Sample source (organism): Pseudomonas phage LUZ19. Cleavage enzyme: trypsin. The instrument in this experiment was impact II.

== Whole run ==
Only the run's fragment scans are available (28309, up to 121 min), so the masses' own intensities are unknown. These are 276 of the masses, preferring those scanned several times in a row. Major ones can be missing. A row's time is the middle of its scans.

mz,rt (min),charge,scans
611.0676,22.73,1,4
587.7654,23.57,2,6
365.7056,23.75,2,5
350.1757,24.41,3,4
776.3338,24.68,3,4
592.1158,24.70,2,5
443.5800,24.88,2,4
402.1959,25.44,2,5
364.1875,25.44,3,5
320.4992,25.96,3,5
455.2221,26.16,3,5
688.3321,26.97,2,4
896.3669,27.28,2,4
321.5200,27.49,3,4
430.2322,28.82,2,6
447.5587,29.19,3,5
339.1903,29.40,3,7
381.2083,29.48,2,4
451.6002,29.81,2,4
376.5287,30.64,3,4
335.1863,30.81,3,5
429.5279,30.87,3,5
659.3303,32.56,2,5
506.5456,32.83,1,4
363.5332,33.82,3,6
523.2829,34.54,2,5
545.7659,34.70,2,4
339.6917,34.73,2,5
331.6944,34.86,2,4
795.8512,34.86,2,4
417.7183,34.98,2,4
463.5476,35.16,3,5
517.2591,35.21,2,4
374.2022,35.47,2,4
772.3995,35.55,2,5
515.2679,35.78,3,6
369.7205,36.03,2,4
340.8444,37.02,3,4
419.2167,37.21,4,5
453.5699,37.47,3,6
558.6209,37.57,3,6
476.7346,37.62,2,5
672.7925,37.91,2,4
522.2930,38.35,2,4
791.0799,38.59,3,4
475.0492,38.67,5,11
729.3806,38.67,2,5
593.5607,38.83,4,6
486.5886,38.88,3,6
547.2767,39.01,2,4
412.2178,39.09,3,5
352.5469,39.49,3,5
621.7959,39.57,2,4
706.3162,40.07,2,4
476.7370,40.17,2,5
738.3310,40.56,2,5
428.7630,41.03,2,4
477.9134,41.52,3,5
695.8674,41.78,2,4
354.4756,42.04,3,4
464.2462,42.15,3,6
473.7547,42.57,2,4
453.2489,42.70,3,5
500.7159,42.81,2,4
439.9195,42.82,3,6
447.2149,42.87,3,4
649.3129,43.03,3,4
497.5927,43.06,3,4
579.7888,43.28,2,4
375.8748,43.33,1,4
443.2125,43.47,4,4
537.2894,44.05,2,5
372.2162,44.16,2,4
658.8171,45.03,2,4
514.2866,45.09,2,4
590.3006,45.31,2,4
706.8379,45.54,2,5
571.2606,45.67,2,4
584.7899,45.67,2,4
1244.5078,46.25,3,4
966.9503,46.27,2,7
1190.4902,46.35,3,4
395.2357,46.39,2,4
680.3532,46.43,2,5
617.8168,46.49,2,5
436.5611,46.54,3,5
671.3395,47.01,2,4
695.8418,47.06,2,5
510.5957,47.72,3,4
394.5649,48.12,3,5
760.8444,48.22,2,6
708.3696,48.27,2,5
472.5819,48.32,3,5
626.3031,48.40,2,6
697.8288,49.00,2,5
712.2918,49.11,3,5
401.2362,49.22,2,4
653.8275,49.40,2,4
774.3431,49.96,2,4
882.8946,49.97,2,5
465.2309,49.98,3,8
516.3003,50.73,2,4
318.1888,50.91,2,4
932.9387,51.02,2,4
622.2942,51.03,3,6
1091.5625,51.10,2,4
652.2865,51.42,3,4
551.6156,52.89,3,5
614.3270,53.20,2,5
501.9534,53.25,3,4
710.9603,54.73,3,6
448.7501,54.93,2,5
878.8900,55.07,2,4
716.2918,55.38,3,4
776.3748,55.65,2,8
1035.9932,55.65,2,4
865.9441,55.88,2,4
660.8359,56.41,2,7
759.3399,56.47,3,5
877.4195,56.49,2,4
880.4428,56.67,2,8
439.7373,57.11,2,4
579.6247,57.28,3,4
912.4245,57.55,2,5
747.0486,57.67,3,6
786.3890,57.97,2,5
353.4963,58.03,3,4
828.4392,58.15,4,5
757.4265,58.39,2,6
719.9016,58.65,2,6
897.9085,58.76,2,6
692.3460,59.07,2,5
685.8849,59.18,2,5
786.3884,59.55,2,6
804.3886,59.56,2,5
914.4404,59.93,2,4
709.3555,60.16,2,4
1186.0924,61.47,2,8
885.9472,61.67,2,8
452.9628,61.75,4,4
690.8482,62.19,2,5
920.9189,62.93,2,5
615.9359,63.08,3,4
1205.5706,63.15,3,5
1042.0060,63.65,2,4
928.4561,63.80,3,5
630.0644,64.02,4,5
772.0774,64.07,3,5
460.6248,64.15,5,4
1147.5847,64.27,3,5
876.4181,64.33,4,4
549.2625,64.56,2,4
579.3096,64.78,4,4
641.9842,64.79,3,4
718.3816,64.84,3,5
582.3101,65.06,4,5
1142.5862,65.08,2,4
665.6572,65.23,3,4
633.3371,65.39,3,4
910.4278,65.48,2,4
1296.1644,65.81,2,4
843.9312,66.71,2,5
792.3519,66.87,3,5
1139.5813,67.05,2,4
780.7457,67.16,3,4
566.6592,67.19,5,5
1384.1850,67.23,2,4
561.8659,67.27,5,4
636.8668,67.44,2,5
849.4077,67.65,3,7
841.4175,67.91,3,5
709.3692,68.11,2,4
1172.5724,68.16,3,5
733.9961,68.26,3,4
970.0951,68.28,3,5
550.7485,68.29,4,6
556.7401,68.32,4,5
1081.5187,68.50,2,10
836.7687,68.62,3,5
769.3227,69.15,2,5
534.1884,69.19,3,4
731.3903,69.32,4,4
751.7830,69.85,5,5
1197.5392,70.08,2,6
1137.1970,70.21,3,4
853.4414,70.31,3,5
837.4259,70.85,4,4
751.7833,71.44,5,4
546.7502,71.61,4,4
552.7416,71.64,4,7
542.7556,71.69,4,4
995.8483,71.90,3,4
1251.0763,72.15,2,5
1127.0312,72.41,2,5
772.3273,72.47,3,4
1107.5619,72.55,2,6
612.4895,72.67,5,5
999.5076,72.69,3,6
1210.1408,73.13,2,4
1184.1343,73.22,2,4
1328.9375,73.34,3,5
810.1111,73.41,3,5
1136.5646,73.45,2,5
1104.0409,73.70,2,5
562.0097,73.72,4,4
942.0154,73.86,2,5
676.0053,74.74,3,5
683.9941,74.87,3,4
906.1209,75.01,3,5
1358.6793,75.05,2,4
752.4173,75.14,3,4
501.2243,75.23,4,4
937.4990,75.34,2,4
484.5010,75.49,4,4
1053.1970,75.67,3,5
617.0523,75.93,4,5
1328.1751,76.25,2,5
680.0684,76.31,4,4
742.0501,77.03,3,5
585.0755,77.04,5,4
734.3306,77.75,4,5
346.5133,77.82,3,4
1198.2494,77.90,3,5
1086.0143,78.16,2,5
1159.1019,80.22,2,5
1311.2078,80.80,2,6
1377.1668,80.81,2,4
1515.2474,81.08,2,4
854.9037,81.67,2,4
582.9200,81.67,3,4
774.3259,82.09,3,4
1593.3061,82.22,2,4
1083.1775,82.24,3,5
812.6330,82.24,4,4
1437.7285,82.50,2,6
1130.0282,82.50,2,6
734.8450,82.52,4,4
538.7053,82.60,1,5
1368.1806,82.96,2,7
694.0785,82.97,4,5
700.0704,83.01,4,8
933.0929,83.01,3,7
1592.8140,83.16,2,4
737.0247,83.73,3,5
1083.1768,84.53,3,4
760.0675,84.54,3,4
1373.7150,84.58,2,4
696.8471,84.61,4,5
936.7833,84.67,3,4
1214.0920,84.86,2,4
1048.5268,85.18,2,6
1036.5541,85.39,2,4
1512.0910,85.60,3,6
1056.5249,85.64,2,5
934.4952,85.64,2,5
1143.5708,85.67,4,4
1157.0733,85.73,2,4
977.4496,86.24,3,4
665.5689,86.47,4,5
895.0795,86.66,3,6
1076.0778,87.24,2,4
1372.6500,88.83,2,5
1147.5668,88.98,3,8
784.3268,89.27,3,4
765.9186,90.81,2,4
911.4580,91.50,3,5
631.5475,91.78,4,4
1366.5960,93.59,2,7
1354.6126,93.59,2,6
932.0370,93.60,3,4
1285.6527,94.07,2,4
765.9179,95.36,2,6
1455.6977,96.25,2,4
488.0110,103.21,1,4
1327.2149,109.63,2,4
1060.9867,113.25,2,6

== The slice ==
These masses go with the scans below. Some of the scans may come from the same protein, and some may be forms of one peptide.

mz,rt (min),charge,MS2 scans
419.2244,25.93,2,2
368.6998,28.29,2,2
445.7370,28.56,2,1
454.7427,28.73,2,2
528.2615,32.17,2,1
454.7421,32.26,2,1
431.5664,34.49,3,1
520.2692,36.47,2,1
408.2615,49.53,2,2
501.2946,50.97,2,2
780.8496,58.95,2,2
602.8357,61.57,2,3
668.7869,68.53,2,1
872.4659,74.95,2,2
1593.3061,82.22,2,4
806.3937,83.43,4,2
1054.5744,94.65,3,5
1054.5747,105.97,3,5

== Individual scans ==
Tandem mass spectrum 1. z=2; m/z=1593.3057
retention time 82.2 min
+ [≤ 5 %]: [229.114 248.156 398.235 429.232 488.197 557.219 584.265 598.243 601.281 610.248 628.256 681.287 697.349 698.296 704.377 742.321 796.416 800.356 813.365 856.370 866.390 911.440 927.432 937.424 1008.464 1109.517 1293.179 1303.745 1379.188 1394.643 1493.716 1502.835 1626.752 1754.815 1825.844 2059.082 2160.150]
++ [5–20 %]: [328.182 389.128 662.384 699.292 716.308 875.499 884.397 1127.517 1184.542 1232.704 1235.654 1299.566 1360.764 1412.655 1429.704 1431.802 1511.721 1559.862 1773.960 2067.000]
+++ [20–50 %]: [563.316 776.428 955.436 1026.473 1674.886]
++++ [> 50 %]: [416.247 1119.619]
Ions assigned: 248.16 -> y2 +TK; 416.25 -> y4 +PA; 563.32 -> y5 +F; 662.38 -> y6 +V; 776.43 -> y7 +N; 875.50 -> y8 +V; 1119.62 -> y10 +PF; 1232.70 -> y11 +L; 1303.75 -> y12 +A; 1360.76 -> y13 +G; 1431.80 -> y14 +A; 1502.84 -> y15 +A; 1559.86 -> y16 +G; 1674.89 -> y17 +N[+0.9840]; 1773.96 -> y18 +V; 2059.08 -> y21 +GDI; 2160.15 -> y22 +T; 1235.65 -> y26²⁺; 1293.18 -> y27²⁺ +D; 1379.19 -> y29²⁺ +GD; 1429.70 -> y30²⁺ +T; 229.11 -> b2 +DL; 328.18 -> b3 +V; 429.23 -> b4 +T; 601.28 -> b6 +GD; 716.31 -> b7 +D; 813.37 -> b8 +P; 884.40 -> b9 +A; 955.44 -> b10 +A; 1026.47 -> b11 +A; 1127.52 -> b12 +T; 1184.54 -> b13 +G; 1299.57 -> b14 +D; 1412.66 -> b15 +I; 1511.72 -> b16 +V; 1626.75 -> b17 +N[+0.9840]; 1754.82 -> b19 +GA; 1825.84 -> b20 +A; 2067.00 -> b23 +GAL; 398.24 -> y4-H2O; 698.30 -> b7-H2O; 866.39 -> b9-H2O; 937.42 -> b10-H2O; 1008.46 -> b11-H2O; 1109.52 -> b12-H2O; 1394.64 -> b15-H2O; 1493.72 -> b16-H2O; 389.13 -> internal TGDD; 704.38 -> internal PFVNVF
ID: DLVTGDDPAAATGDIVN[+0.9840]GAAGALPFVNVFPATK (confidence 0.99)
From: Internal virion protein (gp37, A9J7C5)

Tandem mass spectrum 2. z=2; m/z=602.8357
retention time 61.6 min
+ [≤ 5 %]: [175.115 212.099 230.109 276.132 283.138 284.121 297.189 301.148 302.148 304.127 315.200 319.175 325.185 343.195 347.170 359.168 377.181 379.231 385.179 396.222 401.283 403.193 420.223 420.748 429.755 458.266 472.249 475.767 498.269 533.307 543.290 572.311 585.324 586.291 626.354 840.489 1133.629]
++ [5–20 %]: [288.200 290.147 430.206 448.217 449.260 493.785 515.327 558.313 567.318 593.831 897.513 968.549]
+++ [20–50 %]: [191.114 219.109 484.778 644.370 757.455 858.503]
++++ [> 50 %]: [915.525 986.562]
Ions assigned: 288.20 -> y2 +IR; 401.28 -> y3 +L; 515.33 -> y4 +N; 644.37 -> y5 +E; 757.46 -> y6 +I; 379.23 -> y6²⁺; 858.50 -> y7 +T; 429.76 -> y7²⁺; 915.53 -> y8 +G; 458.27 -> y8²⁺; 986.56 -> y9 +A; 493.79 -> y9²⁺; 1133.63 -> y10 +F; 567.32 -> y10²⁺; 290.15 -> b3 +AFA; 347.17 -> b4 +G; 448.22 -> b5 +T; 626.35 -> y5-H2O; 840.49 -> y7-H2O; 420.75 -> y7-H2O²⁺; 897.51 -> y8-H2O; 449.26 -> y8-H2O²⁺; 968.55 -> y9-H2O; 484.78 -> y9-H2O²⁺; 558.31 -> y10-H2O²⁺; 430.21 -> b5-H2O; 543.29 -> b6-H2O; 319.18 -> a4; 420.22 -> a5; 593.83 -> parent-H2O²⁺; 276.13 -> internal FAG; 343.20 -> internal AGTI; 377.18 -> internal FAGT
ID: AFAGTIENLIR (confidence 0.99)
From: Phage particle protein (gp48, A9J7E5)

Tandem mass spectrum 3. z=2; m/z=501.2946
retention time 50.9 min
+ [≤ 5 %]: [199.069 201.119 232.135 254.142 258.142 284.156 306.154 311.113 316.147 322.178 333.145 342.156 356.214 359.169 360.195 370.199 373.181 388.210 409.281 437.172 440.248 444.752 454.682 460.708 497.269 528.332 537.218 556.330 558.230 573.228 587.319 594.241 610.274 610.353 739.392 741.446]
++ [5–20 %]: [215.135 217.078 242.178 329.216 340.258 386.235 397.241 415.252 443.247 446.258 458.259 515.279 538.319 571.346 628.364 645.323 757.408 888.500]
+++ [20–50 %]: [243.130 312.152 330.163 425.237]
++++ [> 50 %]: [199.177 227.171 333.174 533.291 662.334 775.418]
Ions assigned: 333.17 -> y3 +KGE; 446.26 -> y4 +I; 533.29 -> y5 +S; 662.33 -> y6 +E; 775.42 -> y7 +L; 388.21 -> y7²⁺; 888.50 -> y8 +L; 444.75 -> y8²⁺; 227.17 -> b2 +LL; 340.26 -> b3 +L; 556.33 -> b5 +ES; 316.15 -> y3-NH3; 515.28 -> y5-H2O; 258.14 -> y5-H2O²⁺; 757.41 -> y7-H2O; 538.32 -> b5-H2O; 199.18 -> a2; 528.33 -> a5; 243.13 -> internal LE; 312.15 -> internal LES-H2O; 329.22 -> internal SIK; 330.16 -> internal LES; 356.21 -> internal LLE; 386.24 -> internal SIKG; 443.25 -> internal LLES; 458.26 -> internal ESIK
ID: LLLESIKGE (confidence 0.99)
From: Internal virion protein (gp37, A9J7C5)

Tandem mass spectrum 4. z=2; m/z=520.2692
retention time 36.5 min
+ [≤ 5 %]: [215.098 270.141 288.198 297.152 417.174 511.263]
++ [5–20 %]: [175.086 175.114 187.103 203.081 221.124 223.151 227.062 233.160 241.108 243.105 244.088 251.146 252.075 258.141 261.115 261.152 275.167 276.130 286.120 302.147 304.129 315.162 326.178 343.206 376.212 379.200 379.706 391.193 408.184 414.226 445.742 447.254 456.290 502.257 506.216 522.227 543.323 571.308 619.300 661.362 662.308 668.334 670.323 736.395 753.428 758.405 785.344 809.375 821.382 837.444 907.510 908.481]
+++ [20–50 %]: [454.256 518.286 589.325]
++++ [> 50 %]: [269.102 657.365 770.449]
Ions assigned: 275.17 -> y2 +QK; 376.21 -> y3 +T; 447.25 -> y4 +A; 518.29 -> y5 +A; 589.33 -> y6 +A; 736.40 -> y7 +F; 837.44 -> y8 +T; 908.48 -> y9 +A; 203.08 -> b2 +MA; 304.13 -> b3 +T; 522.23 -> b5 +FA; 258.14 -> y2-NH3; 571.31 -> y6-H2O; 445.74 -> y9-H2O²⁺; 286.12 -> b3-H2O; 175.09 -> a2; 276.13 -> a3; 511.26 -> parent-H2O²⁺; 315.16 -> internal AAAT; 391.19 -> internal ATFA
ID: MATFAAATQK (confidence 0.90)
From: Phage particle protein (gp48, A9J7E5)

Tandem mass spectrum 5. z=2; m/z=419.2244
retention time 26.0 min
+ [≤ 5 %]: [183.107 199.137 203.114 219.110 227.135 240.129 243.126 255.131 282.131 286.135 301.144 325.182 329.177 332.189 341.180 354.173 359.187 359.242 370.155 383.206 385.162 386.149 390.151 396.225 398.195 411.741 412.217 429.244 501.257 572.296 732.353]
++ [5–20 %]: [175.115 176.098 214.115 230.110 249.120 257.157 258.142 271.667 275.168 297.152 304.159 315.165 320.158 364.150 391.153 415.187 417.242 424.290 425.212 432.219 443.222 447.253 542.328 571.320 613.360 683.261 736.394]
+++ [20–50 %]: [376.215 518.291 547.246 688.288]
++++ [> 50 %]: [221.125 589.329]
Compared with scan 4, this peptide measures about 202.09 Da lighter. Recurring here: that scan's y2, y3, y4, y5, y6 and y7.
Ions assigned: 275.17 -> y2 +QK; 376.22 -> y3 +T; 447.25 -> y4 +A; 518.29 -> y5 +A; 589.33 -> y6 +A; 736.39 -> y7 +F; 249.12 -> b2 +TF; 320.16 -> b3 +A; 257.16 -> y2-H2O; 258.14 -> y2-NH3; 359.19 -> y3-NH3; 429.24 -> y4-H2O; 501.26 -> y5-NH3; 571.32 -> y6-H2O; 572.30 -> y6-NH3; 221.13 -> a2; 214.12 -> internal AAA; 219.11 -> internal FA; 230.11 -> internal TQ; 315.17 -> internal AAAT
ID: TFAAATQK (confidence 0.99)
From: Phage particle protein (gp48, A9J7E5)

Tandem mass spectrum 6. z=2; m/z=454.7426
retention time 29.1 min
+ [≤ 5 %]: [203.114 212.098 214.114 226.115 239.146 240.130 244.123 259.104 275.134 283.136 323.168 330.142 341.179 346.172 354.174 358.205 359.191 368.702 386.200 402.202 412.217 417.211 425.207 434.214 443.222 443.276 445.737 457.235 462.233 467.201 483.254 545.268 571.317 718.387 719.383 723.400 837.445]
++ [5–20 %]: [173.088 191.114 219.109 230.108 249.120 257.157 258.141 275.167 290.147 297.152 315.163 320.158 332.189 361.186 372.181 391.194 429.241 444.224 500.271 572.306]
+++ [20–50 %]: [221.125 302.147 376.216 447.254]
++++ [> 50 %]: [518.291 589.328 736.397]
Against scan 5, the neutral mass is about 71.04 Da heavier. Shared peaks include that scan's y2, y3, y4, y5, y6 and y7. Moved by the same mass: scan 5's b2 to 320.16 (b3 here), b3 to 391.19 (b4 here).
Ions assigned: 275.17 -> y2 +QK; 376.22 -> y3 +T; 447.25 -> y4 +A; 518.29 -> y5 +A; 589.33 -> y6 +A; 736.40 -> y7 +F; 368.70 -> y7²⁺; 837.45 -> y8 +T; 320.16 -> b3 +ATF; 391.19 -> b4 +A; 462.23 -> b5 +A; 258.14 -> y2-NH3; 358.21 -> y3-H2O; 359.19 -> y3-NH3; 429.24 -> y4-H2O; 571.32 -> y6-H2O; 572.31 -> y6-NH3; 718.39 -> y7-H2O; 302.15 -> b3-H2O; 444.22 -> b5-H2O; 445.74 -> parent-H2O²⁺; 290.15 -> internal FAA; 315.16 -> internal AAAT; 361.19 -> internal FAAA
ID: ATFAAATQK (confidence 0.99)
From: Phage particle protein (gp48, A9J7E5)

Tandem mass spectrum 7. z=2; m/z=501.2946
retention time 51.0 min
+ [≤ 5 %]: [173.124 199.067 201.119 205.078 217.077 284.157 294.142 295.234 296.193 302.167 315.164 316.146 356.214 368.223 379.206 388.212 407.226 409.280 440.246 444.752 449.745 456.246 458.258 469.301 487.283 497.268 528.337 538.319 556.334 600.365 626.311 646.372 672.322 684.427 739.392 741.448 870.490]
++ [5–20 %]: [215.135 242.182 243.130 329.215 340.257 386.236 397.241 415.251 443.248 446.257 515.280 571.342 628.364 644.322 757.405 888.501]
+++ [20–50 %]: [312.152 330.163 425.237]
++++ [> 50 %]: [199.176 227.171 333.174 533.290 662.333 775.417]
Same precursor as scan 3 and at about the same time. Recurring here: that scan's y3, y4, y5, y6, y7, y7²⁺, y8 and y8²⁺.
Ions assigned: 333.17 -> y3 +KGE; 446.26 -> y4 +I; 533.29 -> y5 +S; 662.33 -> y6 +E; 775.42 -> y7 +L; 388.21 -> y7²⁺; 888.50 -> y8 +L; 444.75 -> y8²⁺; 227.17 -> b2 +LL; 340.26 -> b3 +L; 469.30 -> b4 +E; 556.33 -> b5 +S; 315.16 -> y3-H2O; 316.15 -> y3-NH3; 515.28 -> y5-H2O; 644.32 -> y6-H2O; 757.41 -> y7-H2O; 379.21 -> y7-H2O²⁺; 870.49 -> y8-H2O; 538.32 -> b5-H2O; 528.34 -> a5; 312.15 -> internal LES-H2O; 329.22 -> internal SIK; 330.16 -> internal LES; 356.21 -> internal LLE; 386.24 -> internal SIKG; 443.25 -> internal LLES; 458.26 -> internal ESIK
ID: LLLESIKGE (confidence 0.99)
From: Internal virion protein (gp37, A9J7C5)

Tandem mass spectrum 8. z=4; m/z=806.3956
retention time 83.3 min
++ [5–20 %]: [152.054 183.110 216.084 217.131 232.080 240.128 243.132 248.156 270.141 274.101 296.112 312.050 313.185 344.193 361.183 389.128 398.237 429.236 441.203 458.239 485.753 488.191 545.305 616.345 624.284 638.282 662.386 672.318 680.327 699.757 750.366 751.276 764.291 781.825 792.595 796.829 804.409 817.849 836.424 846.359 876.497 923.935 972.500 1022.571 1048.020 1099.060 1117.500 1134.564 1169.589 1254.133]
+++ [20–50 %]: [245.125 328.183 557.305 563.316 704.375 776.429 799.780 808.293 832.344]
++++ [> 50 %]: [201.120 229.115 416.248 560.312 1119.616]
Ions assigned: 248.16 -> y2 +TK; 416.25 -> y4 +PA; 563.32 -> y5 +F; 662.39 -> y6 +V; 776.43 -> y7 +N; 1022.57 -> y9 +FV; 1119.62 -> y10 +P; 560.31 -> y10²⁺; 1099.06 -> y22²⁺; 1134.56 -> y23²⁺ +A; 1254.13 -> y26²⁺ +PAA; 229.12 -> b2 +DL; 328.18 -> b3 +V; 429.24 -> b4 +T; 398.24 -> y4-H2O; 545.31 -> y5-H2O; 201.12 -> a2; 274.10 -> internal TGD; 312.05 -> internal TGD[+37.9469]; 313.19 -> internal VNV; 344.19 -> internal PFV; 361.18 -> internal FVN; 389.13 -> internal TGDD; 458.24 -> internal PFVN; 557.31 -> internal PFVNV; 704.38 -> internal PFVNVF
ID: DLVTGDDPAAATGDIVNGAAGALPFVNVFPATK and a calcium ion in place of two protons (+37.947 Da), position not fixed by the fragments (confidence 0.40)
From: Internal virion protein (gp37, A9J7C5), if the peptide is right

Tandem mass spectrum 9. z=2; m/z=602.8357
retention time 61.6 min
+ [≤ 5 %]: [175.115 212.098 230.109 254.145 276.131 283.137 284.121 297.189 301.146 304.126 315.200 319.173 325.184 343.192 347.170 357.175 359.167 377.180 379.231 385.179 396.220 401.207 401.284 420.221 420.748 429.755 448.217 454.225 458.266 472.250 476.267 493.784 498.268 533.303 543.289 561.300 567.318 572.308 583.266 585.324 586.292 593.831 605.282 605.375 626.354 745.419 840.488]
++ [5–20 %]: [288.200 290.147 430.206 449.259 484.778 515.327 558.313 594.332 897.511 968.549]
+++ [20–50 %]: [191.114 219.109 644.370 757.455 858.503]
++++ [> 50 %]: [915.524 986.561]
Same precursor as scan 2 and at about the same time. Recurring here: scan 2's y6²⁺, y7, y7²⁺, y8, y8²⁺, y9, y9²⁺ and y10²⁺.
Ions assigned: 288.20 -> y2 +IR; 401.28 -> y3 +L; 515.33 -> y4 +N; 644.37 -> y5 +E; 757.46 -> y6 +I; 379.23 -> y6²⁺; 858.50 -> y7 +T; 429.76 -> y7²⁺; 915.52 -> y8 +G; 458.27 -> y8²⁺; 986.56 -> y9 +A; 493.78 -> y9²⁺; 567.32 -> y10²⁺ +F; 219.11 -> b2 +AF; 290.15 -> b3 +A; 347.17 -> b4 +G; 448.22 -> b5 +T; 561.30 -> b6 +I; 626.35 -> y5-H2O; 840.49 -> y7-H2O; 420.75 -> y7-H2O²⁺; 897.51 -> y8-H2O; 449.26 -> y8-H2O²⁺; 968.55 -> y9-H2O; 484.78 -> y9-H2O²⁺; 558.31 -> y10-H2O²⁺; 430.21 -> b5-H2O; 543.29 -> b6-H2O; 319.17 -> a4; 420.22 -> a5; 533.30 -> a6; 593.83 -> parent-H2O²⁺; 276.13 -> internal FAG; 357.18 -> internal IEN; 377.18 -> internal FAGT
ID: AFAGTIENLIR (confidence 0.99)
From: Phage particle protein (gp48, A9J7E5)

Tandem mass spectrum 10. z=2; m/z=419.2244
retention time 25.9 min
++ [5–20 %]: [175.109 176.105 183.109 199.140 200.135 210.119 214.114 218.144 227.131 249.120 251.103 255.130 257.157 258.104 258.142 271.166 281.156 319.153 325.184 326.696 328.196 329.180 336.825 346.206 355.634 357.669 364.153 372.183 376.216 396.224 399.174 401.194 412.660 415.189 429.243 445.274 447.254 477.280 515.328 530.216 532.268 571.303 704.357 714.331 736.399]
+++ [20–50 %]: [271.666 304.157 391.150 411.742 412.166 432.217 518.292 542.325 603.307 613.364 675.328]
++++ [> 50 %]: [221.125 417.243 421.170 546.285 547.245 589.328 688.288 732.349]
The same precursor as scan 5 and at about the same time. Shared peaks include scan 5's b2, y3, y4, y5, y6 and y7.
Ions assigned: 376.22 -> y3 +TQK; 447.25 -> y4 +A; 518.29 -> y5 +A; 589.33 -> y6 +A; 736.40 -> y7 +F; 249.12 -> b2 +TF; 257.16 -> y2-H2O; 258.14 -> y2-NH3; 429.24 -> y4-H2O; 221.13 -> a2
ID: TFAAATQK (confidence 0.90)
From: Phage particle protein (gp48, A9J7E5)

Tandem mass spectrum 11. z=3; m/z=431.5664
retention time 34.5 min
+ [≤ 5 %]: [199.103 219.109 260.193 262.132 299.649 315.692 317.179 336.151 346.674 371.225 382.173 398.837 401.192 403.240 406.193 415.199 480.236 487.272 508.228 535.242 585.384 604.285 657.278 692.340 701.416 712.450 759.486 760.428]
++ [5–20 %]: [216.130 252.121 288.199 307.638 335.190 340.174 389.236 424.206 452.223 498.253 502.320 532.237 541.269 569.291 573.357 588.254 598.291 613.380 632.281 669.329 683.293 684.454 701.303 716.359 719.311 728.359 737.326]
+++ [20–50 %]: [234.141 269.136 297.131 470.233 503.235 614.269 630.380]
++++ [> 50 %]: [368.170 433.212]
Ions assigned: 288.20 -> y2 +LR; 760.43 -> y6; 487.27 -> y9²⁺ +AAA
ID: ATFAAATQKDLR (confidence 0.90)
From: Phage particle protein (gp48, A9J7E5)

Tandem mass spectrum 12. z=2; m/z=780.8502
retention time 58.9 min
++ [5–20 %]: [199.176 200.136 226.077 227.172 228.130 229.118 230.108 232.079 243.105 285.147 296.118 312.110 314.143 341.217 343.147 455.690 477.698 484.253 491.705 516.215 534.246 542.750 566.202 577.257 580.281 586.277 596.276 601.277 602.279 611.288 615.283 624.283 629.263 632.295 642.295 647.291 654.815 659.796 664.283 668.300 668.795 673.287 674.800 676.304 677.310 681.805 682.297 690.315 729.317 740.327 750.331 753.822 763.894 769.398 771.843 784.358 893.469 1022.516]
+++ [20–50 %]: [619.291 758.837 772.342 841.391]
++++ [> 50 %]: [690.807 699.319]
Ions assigned: none made
ID: no reliable match

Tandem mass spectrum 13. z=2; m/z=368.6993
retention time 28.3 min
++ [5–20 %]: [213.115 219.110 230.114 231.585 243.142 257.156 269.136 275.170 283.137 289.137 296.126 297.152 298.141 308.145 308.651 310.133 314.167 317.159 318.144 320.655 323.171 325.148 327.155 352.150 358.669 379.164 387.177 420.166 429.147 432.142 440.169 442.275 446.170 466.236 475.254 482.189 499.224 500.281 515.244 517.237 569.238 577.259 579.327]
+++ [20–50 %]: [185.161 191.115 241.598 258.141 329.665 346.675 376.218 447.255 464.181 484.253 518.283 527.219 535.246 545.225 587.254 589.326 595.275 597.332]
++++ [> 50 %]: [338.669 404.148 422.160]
Against scan 5, this peptide measures about 101.05 Da lighter. Recurring here: scan 5's y2, y3, y4, y5 and y6. Shifted by that mass: that scan's b3 to 219.11 (b2 here).
Ions assigned: 275.17 -> y2 +QK; 376.22 -> y3 +T; 447.26 -> y4 +A; 518.28 -> y5 +A; 589.33 -> y6 +A; 219.11 -> b2 +FA; 258.14 -> y2-NH3; 500.28 -> y5-H2O; 191.12 -> a2
ID: FAAATQK (confidence 0.99)
From: Phage particle protein (gp48, A9J7E5)

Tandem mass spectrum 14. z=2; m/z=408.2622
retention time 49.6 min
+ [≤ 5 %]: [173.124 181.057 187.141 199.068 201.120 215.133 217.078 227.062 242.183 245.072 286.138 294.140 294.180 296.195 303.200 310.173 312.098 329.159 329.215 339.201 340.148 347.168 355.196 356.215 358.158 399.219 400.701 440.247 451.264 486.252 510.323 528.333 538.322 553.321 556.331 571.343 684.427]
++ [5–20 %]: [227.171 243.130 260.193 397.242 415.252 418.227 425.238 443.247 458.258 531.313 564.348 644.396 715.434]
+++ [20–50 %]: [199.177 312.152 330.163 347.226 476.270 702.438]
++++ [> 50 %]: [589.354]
Against scan 3, this peptide measures about 186.06 Da lighter. Shared peaks include that scan's b2 and b5. Shifted by that mass: scan 3's y4 to 260.19 (y2 here), y5 to 347.23 (y3 here), y6 to 476.27 (y4 here), y7 to 589.35 (y5 here), y8 to 702.44 (y6 here).
Ions assigned: 260.19 -> y2 +IK; 347.23 -> y3 +S; 476.27 -> y4 +E; 589.35 -> y5 +L; 702.44 -> y6 +L; 227.17 -> b2 +LL; 556.33 -> b5 +LES; 242.18 -> y2-H2O; 329.22 -> y3-H2O; 458.26 -> y4-H2O; 571.34 -> y5-H2O; 684.43 -> y6-H2O; 538.32 -> b5-H2O; 199.18 -> a2; 528.33 -> a5; 312.15 -> internal LES-H2O; 330.16 -> internal LES; 356.22 -> internal LLE; 443.25 -> internal LLES
ID: LLLESIK (confidence 0.99)
From: Internal virion protein (gp37, A9J7C5)

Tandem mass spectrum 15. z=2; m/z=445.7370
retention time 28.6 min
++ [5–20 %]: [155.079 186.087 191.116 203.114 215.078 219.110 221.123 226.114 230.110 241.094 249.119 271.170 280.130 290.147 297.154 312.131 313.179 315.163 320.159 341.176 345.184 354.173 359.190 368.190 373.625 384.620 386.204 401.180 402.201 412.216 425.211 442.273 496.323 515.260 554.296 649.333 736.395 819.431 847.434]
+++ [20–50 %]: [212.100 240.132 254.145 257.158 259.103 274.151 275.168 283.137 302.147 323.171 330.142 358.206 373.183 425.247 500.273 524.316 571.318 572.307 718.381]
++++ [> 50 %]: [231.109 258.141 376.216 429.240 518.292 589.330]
Compared with scan 6, this peptide measures about 18.01 Da lighter. Shared peaks include that scan's b3 and y2. Shifted by that mass: that scan's y3 to 358.21, y4 to 429.24, y5 to 500.27, y6 to 571.32, y7 to 718.38.
Ions assigned: 275.17 -> y2 +QK; 358.21 -> y3 +T[-18.0106]; 429.24 -> y4 +A; 500.27 -> y5 +A; 571.32 -> y6 +A; 718.38 -> y7 +F; 819.43 -> y8 +T; 320.16 -> b3 +ATF; 257.16 -> y2-H2O; 258.14 -> y2-NH3; 341.18 -> y3-NH3; 412.22 -> y4-NH3; 554.30 -> y6-NH3; 155.08 -> b2-H2O; 302.15 -> b3-H2O; 373.18 -> b4-H2O; 515.26 -> b6-H2O; 283.14 -> internal AT[-18.0106]Q; 290.15 -> internal FAA; 297.15 -> internal AAAT[-18.0106]; 354.17 -> internal AAT[-18.0106]Q
ID: ATFAAAT[-18.0106]QK (confidence 0.60) or AT[-18.0106]FAAATQK (confidence 0.15)
The site of the modification is ambiguous.
From: Phage particle protein (gp48, A9J7E5), if the peptide is right

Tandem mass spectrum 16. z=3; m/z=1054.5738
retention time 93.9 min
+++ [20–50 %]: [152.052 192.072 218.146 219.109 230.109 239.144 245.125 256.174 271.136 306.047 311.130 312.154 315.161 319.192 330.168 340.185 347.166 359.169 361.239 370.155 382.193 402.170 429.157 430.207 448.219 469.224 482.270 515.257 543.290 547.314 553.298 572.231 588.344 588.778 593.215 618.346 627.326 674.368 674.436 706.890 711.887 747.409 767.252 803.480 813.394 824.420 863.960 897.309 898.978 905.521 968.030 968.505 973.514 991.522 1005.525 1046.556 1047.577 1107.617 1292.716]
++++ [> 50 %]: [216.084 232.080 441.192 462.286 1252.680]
Against scan 9, this peptide measures about 1957.04 Da heavier. Recurring here: that scan's b2, b4 and b5.
Ions assigned: 361.24 -> y3 +ITK; 462.29 -> y4 +T; 674.44 -> y6 +VI; 803.48 -> y7 +E; 1252.68 -> y12; 219.11 -> b2 +AF; 347.17 -> b4 +AG; 448.22 -> b5 +T; 898.98 -> b17²⁺; 674.37 -> y13-H2O²⁺; 1292.72 -> y24-NH3²⁺; 430.21 -> b5-H2O; 543.29 -> b6-H2O; 230.11 -> internal AGT; 315.16 -> internal LGSG; 469.22 -> internal PLEE
ID: AFAGTIENLIRPLEEAALGSGFTEVITITK (confidence 0.90)
From: Phage particle protein (gp48, A9J7E5)

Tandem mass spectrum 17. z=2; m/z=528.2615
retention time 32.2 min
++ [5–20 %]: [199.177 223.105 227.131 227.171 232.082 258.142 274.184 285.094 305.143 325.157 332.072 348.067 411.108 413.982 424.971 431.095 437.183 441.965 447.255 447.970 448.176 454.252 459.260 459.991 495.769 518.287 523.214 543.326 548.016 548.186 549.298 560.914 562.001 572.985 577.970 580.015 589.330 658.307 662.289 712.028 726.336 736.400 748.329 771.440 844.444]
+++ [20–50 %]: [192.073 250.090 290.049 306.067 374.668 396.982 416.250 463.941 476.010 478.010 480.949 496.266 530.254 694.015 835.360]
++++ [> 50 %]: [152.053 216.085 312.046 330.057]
Relative to scan 4, the neutral mass is about 15.98 Da heavier. The peaks in common include that scan's y4, y5, y6 and y7.
Ions assigned: 447.26 -> y4; 518.29 -> y5 +A; 589.33 -> y6 +A; 736.40 -> y7 +F; 258.14 -> y2-NH3; 662.29 -> b7-H2O; 496.27 -> parent-CH4SO²⁺
ID: M[+15.9949]ATFAAATQK (confidence 0.90)
From: Phage particle protein (gp48, A9J7E5)

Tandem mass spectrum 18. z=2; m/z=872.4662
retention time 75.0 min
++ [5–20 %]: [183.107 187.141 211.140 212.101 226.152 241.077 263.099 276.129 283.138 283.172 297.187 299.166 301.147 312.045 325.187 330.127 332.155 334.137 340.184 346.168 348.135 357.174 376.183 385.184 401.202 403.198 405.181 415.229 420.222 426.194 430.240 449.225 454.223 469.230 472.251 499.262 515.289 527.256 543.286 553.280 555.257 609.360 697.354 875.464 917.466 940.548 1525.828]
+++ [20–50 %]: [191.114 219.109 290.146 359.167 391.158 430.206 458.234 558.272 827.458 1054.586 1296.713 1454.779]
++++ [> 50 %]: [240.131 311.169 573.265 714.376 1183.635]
Compared with scan 2, the neutral mass is about 539.26 Da heavier. Recurring here: that scan's b3. Shifted by that mass: that scan's y2 to 827.46 (y7 here), y3 to 940.55 (y8 here), y4 to 1054.59 (y9 here), y5 to 1183.64 (y10 here), y6 to 1296.71 (y11 here).
Ions assigned: 348.14 -> y3 +EEA; 558.27 -> y5 +PL; 714.38 -> y6 +R; 827.46 -> y7 +I; 940.55 -> y8 +L; 1054.59 -> y9 +N; 1183.64 -> y10 +E; 1296.71 -> y11 +I; 1454.78 -> y13 +GT; 219.11 -> b2 +AF; 290.15 -> b3 +A; 917.47 -> b9; 1525.83 -> b14; 330.13 -> y3-H2O; 697.35 -> y6-NH3; 430.21 -> b5-H2O; 543.29 -> b6-H2O; 191.11 -> a2; 340.18 -> internal PLE; 357.17 -> internal IEN; 401.20 -> internal GTIE; 469.23 -> internal PLEE
ID: AFAGTIENLIRPLEEA (confidence 0.99)
From: Phage particle protein (gp48, A9J7E5)

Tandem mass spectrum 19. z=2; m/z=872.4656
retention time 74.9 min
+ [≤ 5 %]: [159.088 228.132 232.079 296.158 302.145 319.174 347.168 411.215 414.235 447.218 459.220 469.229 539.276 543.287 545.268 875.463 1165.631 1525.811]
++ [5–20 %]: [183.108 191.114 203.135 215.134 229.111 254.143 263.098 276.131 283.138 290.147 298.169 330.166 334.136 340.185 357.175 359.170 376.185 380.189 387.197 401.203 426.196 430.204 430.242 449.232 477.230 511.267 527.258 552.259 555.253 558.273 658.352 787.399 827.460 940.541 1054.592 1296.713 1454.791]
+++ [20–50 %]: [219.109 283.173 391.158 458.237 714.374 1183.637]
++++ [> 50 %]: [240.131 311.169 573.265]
The same precursor as scan 18 and at about the same time. The peaks in common include scan 18's y5, y6, y7, y8, y9, y10, y11 and y13.
Ions assigned: 558.27 -> y5; 714.37 -> y6 +R; 827.46 -> y7 +I; 940.54 -> y8 +L; 1054.59 -> y9 +N; 1183.64 -> y10 +E; 1296.71 -> y11 +I; 1454.79 -> y13 +GT; 219.11 -> b2 +AF; 290.15 -> b3 +A; 347.17 -> b4 +G; 1525.81 -> b14; 1165.63 -> y10-H2O; 430.20 -> b5-H2O; 543.29 -> b6-H2O; 191.11 -> a2; 319.17 -> a4; 276.13 -> internal FAG; 340.19 -> internal PLE; 357.18 -> internal IEN; 401.20 -> internal GTIE; 469.23 -> internal PLEE
ID: AFAGTIENLIRPLEEA (confidence 0.99)
From: Phage particle protein (gp48, A9J7E5)

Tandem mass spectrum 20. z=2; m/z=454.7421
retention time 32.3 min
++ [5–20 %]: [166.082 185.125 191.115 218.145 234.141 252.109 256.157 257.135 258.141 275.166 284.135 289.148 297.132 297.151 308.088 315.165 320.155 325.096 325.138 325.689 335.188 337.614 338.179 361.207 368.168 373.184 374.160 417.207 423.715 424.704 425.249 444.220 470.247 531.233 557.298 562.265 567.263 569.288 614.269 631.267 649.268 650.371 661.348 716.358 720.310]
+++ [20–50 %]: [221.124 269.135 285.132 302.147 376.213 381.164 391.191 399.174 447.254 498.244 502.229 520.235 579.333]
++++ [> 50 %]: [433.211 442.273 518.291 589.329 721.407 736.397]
The same precursor as scan 6, but 3 min later. The peaks in common include scan 6's b3, b4, y2, y3, y4, y5, y6 and y7.
Ions assigned: 275.17 -> y2 +QK; 376.21 -> y3 +T; 447.25 -> y4 +A; 518.29 -> y5 +A; 589.33 -> y6 +A; 736.40 -> y7 +F; 320.16 -> b3 +ATF; 391.19 -> b4 +A; 258.14 -> y2-NH3; 302.15 -> b3-H2O; 373.18 -> b4-H2O; 444.22 -> b5-H2O; 315.17 -> internal AAAT
ID: ATFAAATQK (confidence 0.99)
From: Phage particle protein (gp48, A9J7E5)

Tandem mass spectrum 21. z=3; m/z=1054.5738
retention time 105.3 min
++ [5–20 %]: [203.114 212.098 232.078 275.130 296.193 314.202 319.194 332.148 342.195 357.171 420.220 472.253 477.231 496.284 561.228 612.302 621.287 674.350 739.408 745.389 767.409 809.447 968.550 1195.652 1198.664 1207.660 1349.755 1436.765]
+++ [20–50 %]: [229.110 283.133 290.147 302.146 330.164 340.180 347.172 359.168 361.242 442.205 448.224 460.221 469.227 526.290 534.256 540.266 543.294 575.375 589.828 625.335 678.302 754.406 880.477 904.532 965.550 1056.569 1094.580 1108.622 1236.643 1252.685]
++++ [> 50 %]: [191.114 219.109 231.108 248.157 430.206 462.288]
The same precursor as scan 16, but 11 min later. The peaks in common include scan 16's b2, b4, b5, y3, y4 and y12.
Ions assigned: 248.16 -> y2 +TK; 361.24 -> y3 +I; 462.29 -> y4 +T; 575.38 -> y5 +I; 904.53 -> y8 +TEV; 1108.62 -> y10 +GF; 1195.65 -> y11 +S; 1252.69 -> y12 +G; 1436.77 -> y27²⁺; 219.11 -> b2 +AF; 290.15 -> b3 +A; 347.17 -> b4 +G; 448.22 -> b5 +T; 589.83 -> y11-NH3²⁺; 430.21 -> b5-H2O; 543.29 -> b6-H2O; 754.41 -> b14-H2O²⁺; 420.22 -> a5; 330.16 -> internal TEV; 469.23 -> internal PLEE; 477.23 -> internal FTEV; 496.28 -> internal RPLE; 540.27 -> internal PLEEA
ID: AFAGTIENLIRPLEEAALGSGFTEVITITK (confidence 0.90)
From: Phage particle protein (gp48, A9J7E5)

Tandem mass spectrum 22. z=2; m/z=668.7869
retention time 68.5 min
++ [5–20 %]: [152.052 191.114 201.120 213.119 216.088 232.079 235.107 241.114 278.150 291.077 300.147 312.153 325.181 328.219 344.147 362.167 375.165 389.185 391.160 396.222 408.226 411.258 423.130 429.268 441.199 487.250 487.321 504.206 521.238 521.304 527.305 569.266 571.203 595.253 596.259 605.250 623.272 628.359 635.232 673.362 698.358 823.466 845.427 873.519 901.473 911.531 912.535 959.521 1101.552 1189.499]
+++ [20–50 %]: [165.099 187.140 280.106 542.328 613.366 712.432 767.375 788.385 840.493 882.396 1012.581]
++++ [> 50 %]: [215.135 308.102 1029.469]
Ions assigned: none made
ID: no confident match

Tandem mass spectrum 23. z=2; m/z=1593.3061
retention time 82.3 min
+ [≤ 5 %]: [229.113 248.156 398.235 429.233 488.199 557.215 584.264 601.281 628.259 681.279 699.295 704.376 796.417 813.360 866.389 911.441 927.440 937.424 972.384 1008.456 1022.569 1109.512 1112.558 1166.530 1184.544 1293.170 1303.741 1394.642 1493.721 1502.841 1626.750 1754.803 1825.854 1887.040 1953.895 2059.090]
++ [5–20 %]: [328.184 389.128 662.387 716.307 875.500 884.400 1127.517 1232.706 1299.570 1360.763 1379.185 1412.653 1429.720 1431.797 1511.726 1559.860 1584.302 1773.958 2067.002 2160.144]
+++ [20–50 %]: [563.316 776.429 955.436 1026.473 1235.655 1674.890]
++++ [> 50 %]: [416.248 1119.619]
The same precursor as scan 1 and at about the same time. Recurring here: scan 1's y17, y18, y21, y22, y26²⁺, y27²⁺, y29²⁺ and y30²⁺.
Ions assigned: 248.16 -> y2 +TK; 416.25 -> y4 +PA; 563.32 -> y5 +F; 662.39 -> y6 +V; 776.43 -> y7 +N; 875.50 -> y8 +V; 1022.57 -> y9 +F; 1119.62 -> y10 +P; 1232.71 -> y11 +L; 1303.74 -> y12 +A; 1360.76 -> y13 +G; 1431.80 -> y14 +A; 1502.84 -> y15 +A; 1559.86 -> y16 +G; 1674.89 -> y17 +N[+0.9840]; 1773.96 -> y18 +V; 1887.04 -> y19 +I; 2059.09 -> y21 +GD; 2160.14 -> y22 +T; 1235.66 -> y26²⁺; 1293.17 -> y27²⁺ +D; 1379.19 -> y29²⁺ +GD; 1429.72 -> y30²⁺ +T; 328.18 -> b3 +DLV; 429.23 -> b4 +T; 601.28 -> b6 +GD; 716.31 -> b7 +D; 813.36 -> b8 +P; 884.40 -> b9 +A; 955.44 -> b10 +A; 1026.47 -> b11 +A; 1127.52 -> b12 +T; 1184.54 -> b13 +G; 1299.57 -> b14 +D; 1412.65 -> b15 +I; 1511.73 -> b16 +V; 1626.75 -> b17 +N[+0.9840]; 1754.80 -> b19 +GA; 1825.85 -> b20 +A; 1953.90 -> b22 +GA; 2067.00 -> b23 +L; 398.24 -> y4-H2O; 866.39 -> b9-H2O; 937.42 -> b10-H2O; 1008.46 -> b11-H2O; 1109.51 -> b12-H2O; 1166.53 -> b13-H2O; 1394.64 -> b15-H2O; 1493.72 -> b16-H2O; 927.44 -> a10; 1584.30 -> parent-H2O²⁺; 389.13 -> internal TGDD; 704.38 -> internal PFVNVF
ID: DLVTGDDPAAATGDIVN[+0.9840]GAAGALPFVNVFPATK (confidence 0.99)
From: Internal virion protein (gp37, A9J7C5)

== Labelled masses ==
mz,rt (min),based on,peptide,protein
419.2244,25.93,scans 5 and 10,TFAAATQK,gp48
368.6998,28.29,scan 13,FAAATQK,gp48
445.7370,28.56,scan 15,ATFAAAT[-18.0106]QK (uncertain),"gp48, if the peptide is right"
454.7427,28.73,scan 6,ATFAAATQK,gp48
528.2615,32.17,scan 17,M[+15.9949]ATFAAATQK,gp48
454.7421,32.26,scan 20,ATFAAATQK,gp48
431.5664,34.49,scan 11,ATFAAATQKDLR,gp48
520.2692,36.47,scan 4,MATFAAATQK,gp48
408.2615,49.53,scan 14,LLLESIK,gp37
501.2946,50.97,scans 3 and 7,LLLESIKGE,gp37
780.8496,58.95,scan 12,unknown,-
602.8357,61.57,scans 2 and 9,AFAGTIENLIR,gp48
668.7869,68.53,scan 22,unknown,-
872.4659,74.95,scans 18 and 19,AFAGTIENLIRPLEEA,gp48
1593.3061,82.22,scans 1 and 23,DLVTGDDPAAATGDIVN[+0.9840]GAAGALPFVNVFPATK,gp37
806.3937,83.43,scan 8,DLVTGDDPAAATGDIVNGAAGALPFVNVFPATK with a calcium ion in place of two protons (+37.947 Da) (unlocalised) (only a guess),"gp37, if the peptide is right"
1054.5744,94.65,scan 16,AFAGTIENLIRPLEEAALGSGFTEVITITK,gp48
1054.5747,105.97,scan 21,AFAGTIENLIRPLEEAALGSGFTEVITITK,gp48

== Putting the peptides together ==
- Scans 1, 3, 7, 14 and 23: 3 peptides of Internal virion protein (gp37, A9J7C5). These scans cover residues 1296-1337 of its 1337 residues. Scan 8 may belong here too.
- Scans 2, 4, 5, 6, 9, 10, 11, 13, 16, 17, 18, 19, 20 and 21: 8 peptides of Phage particle protein (gp48, A9J7E5). These scans cover residues 1-43 of its 81 residues. Scan 15 may belong here too.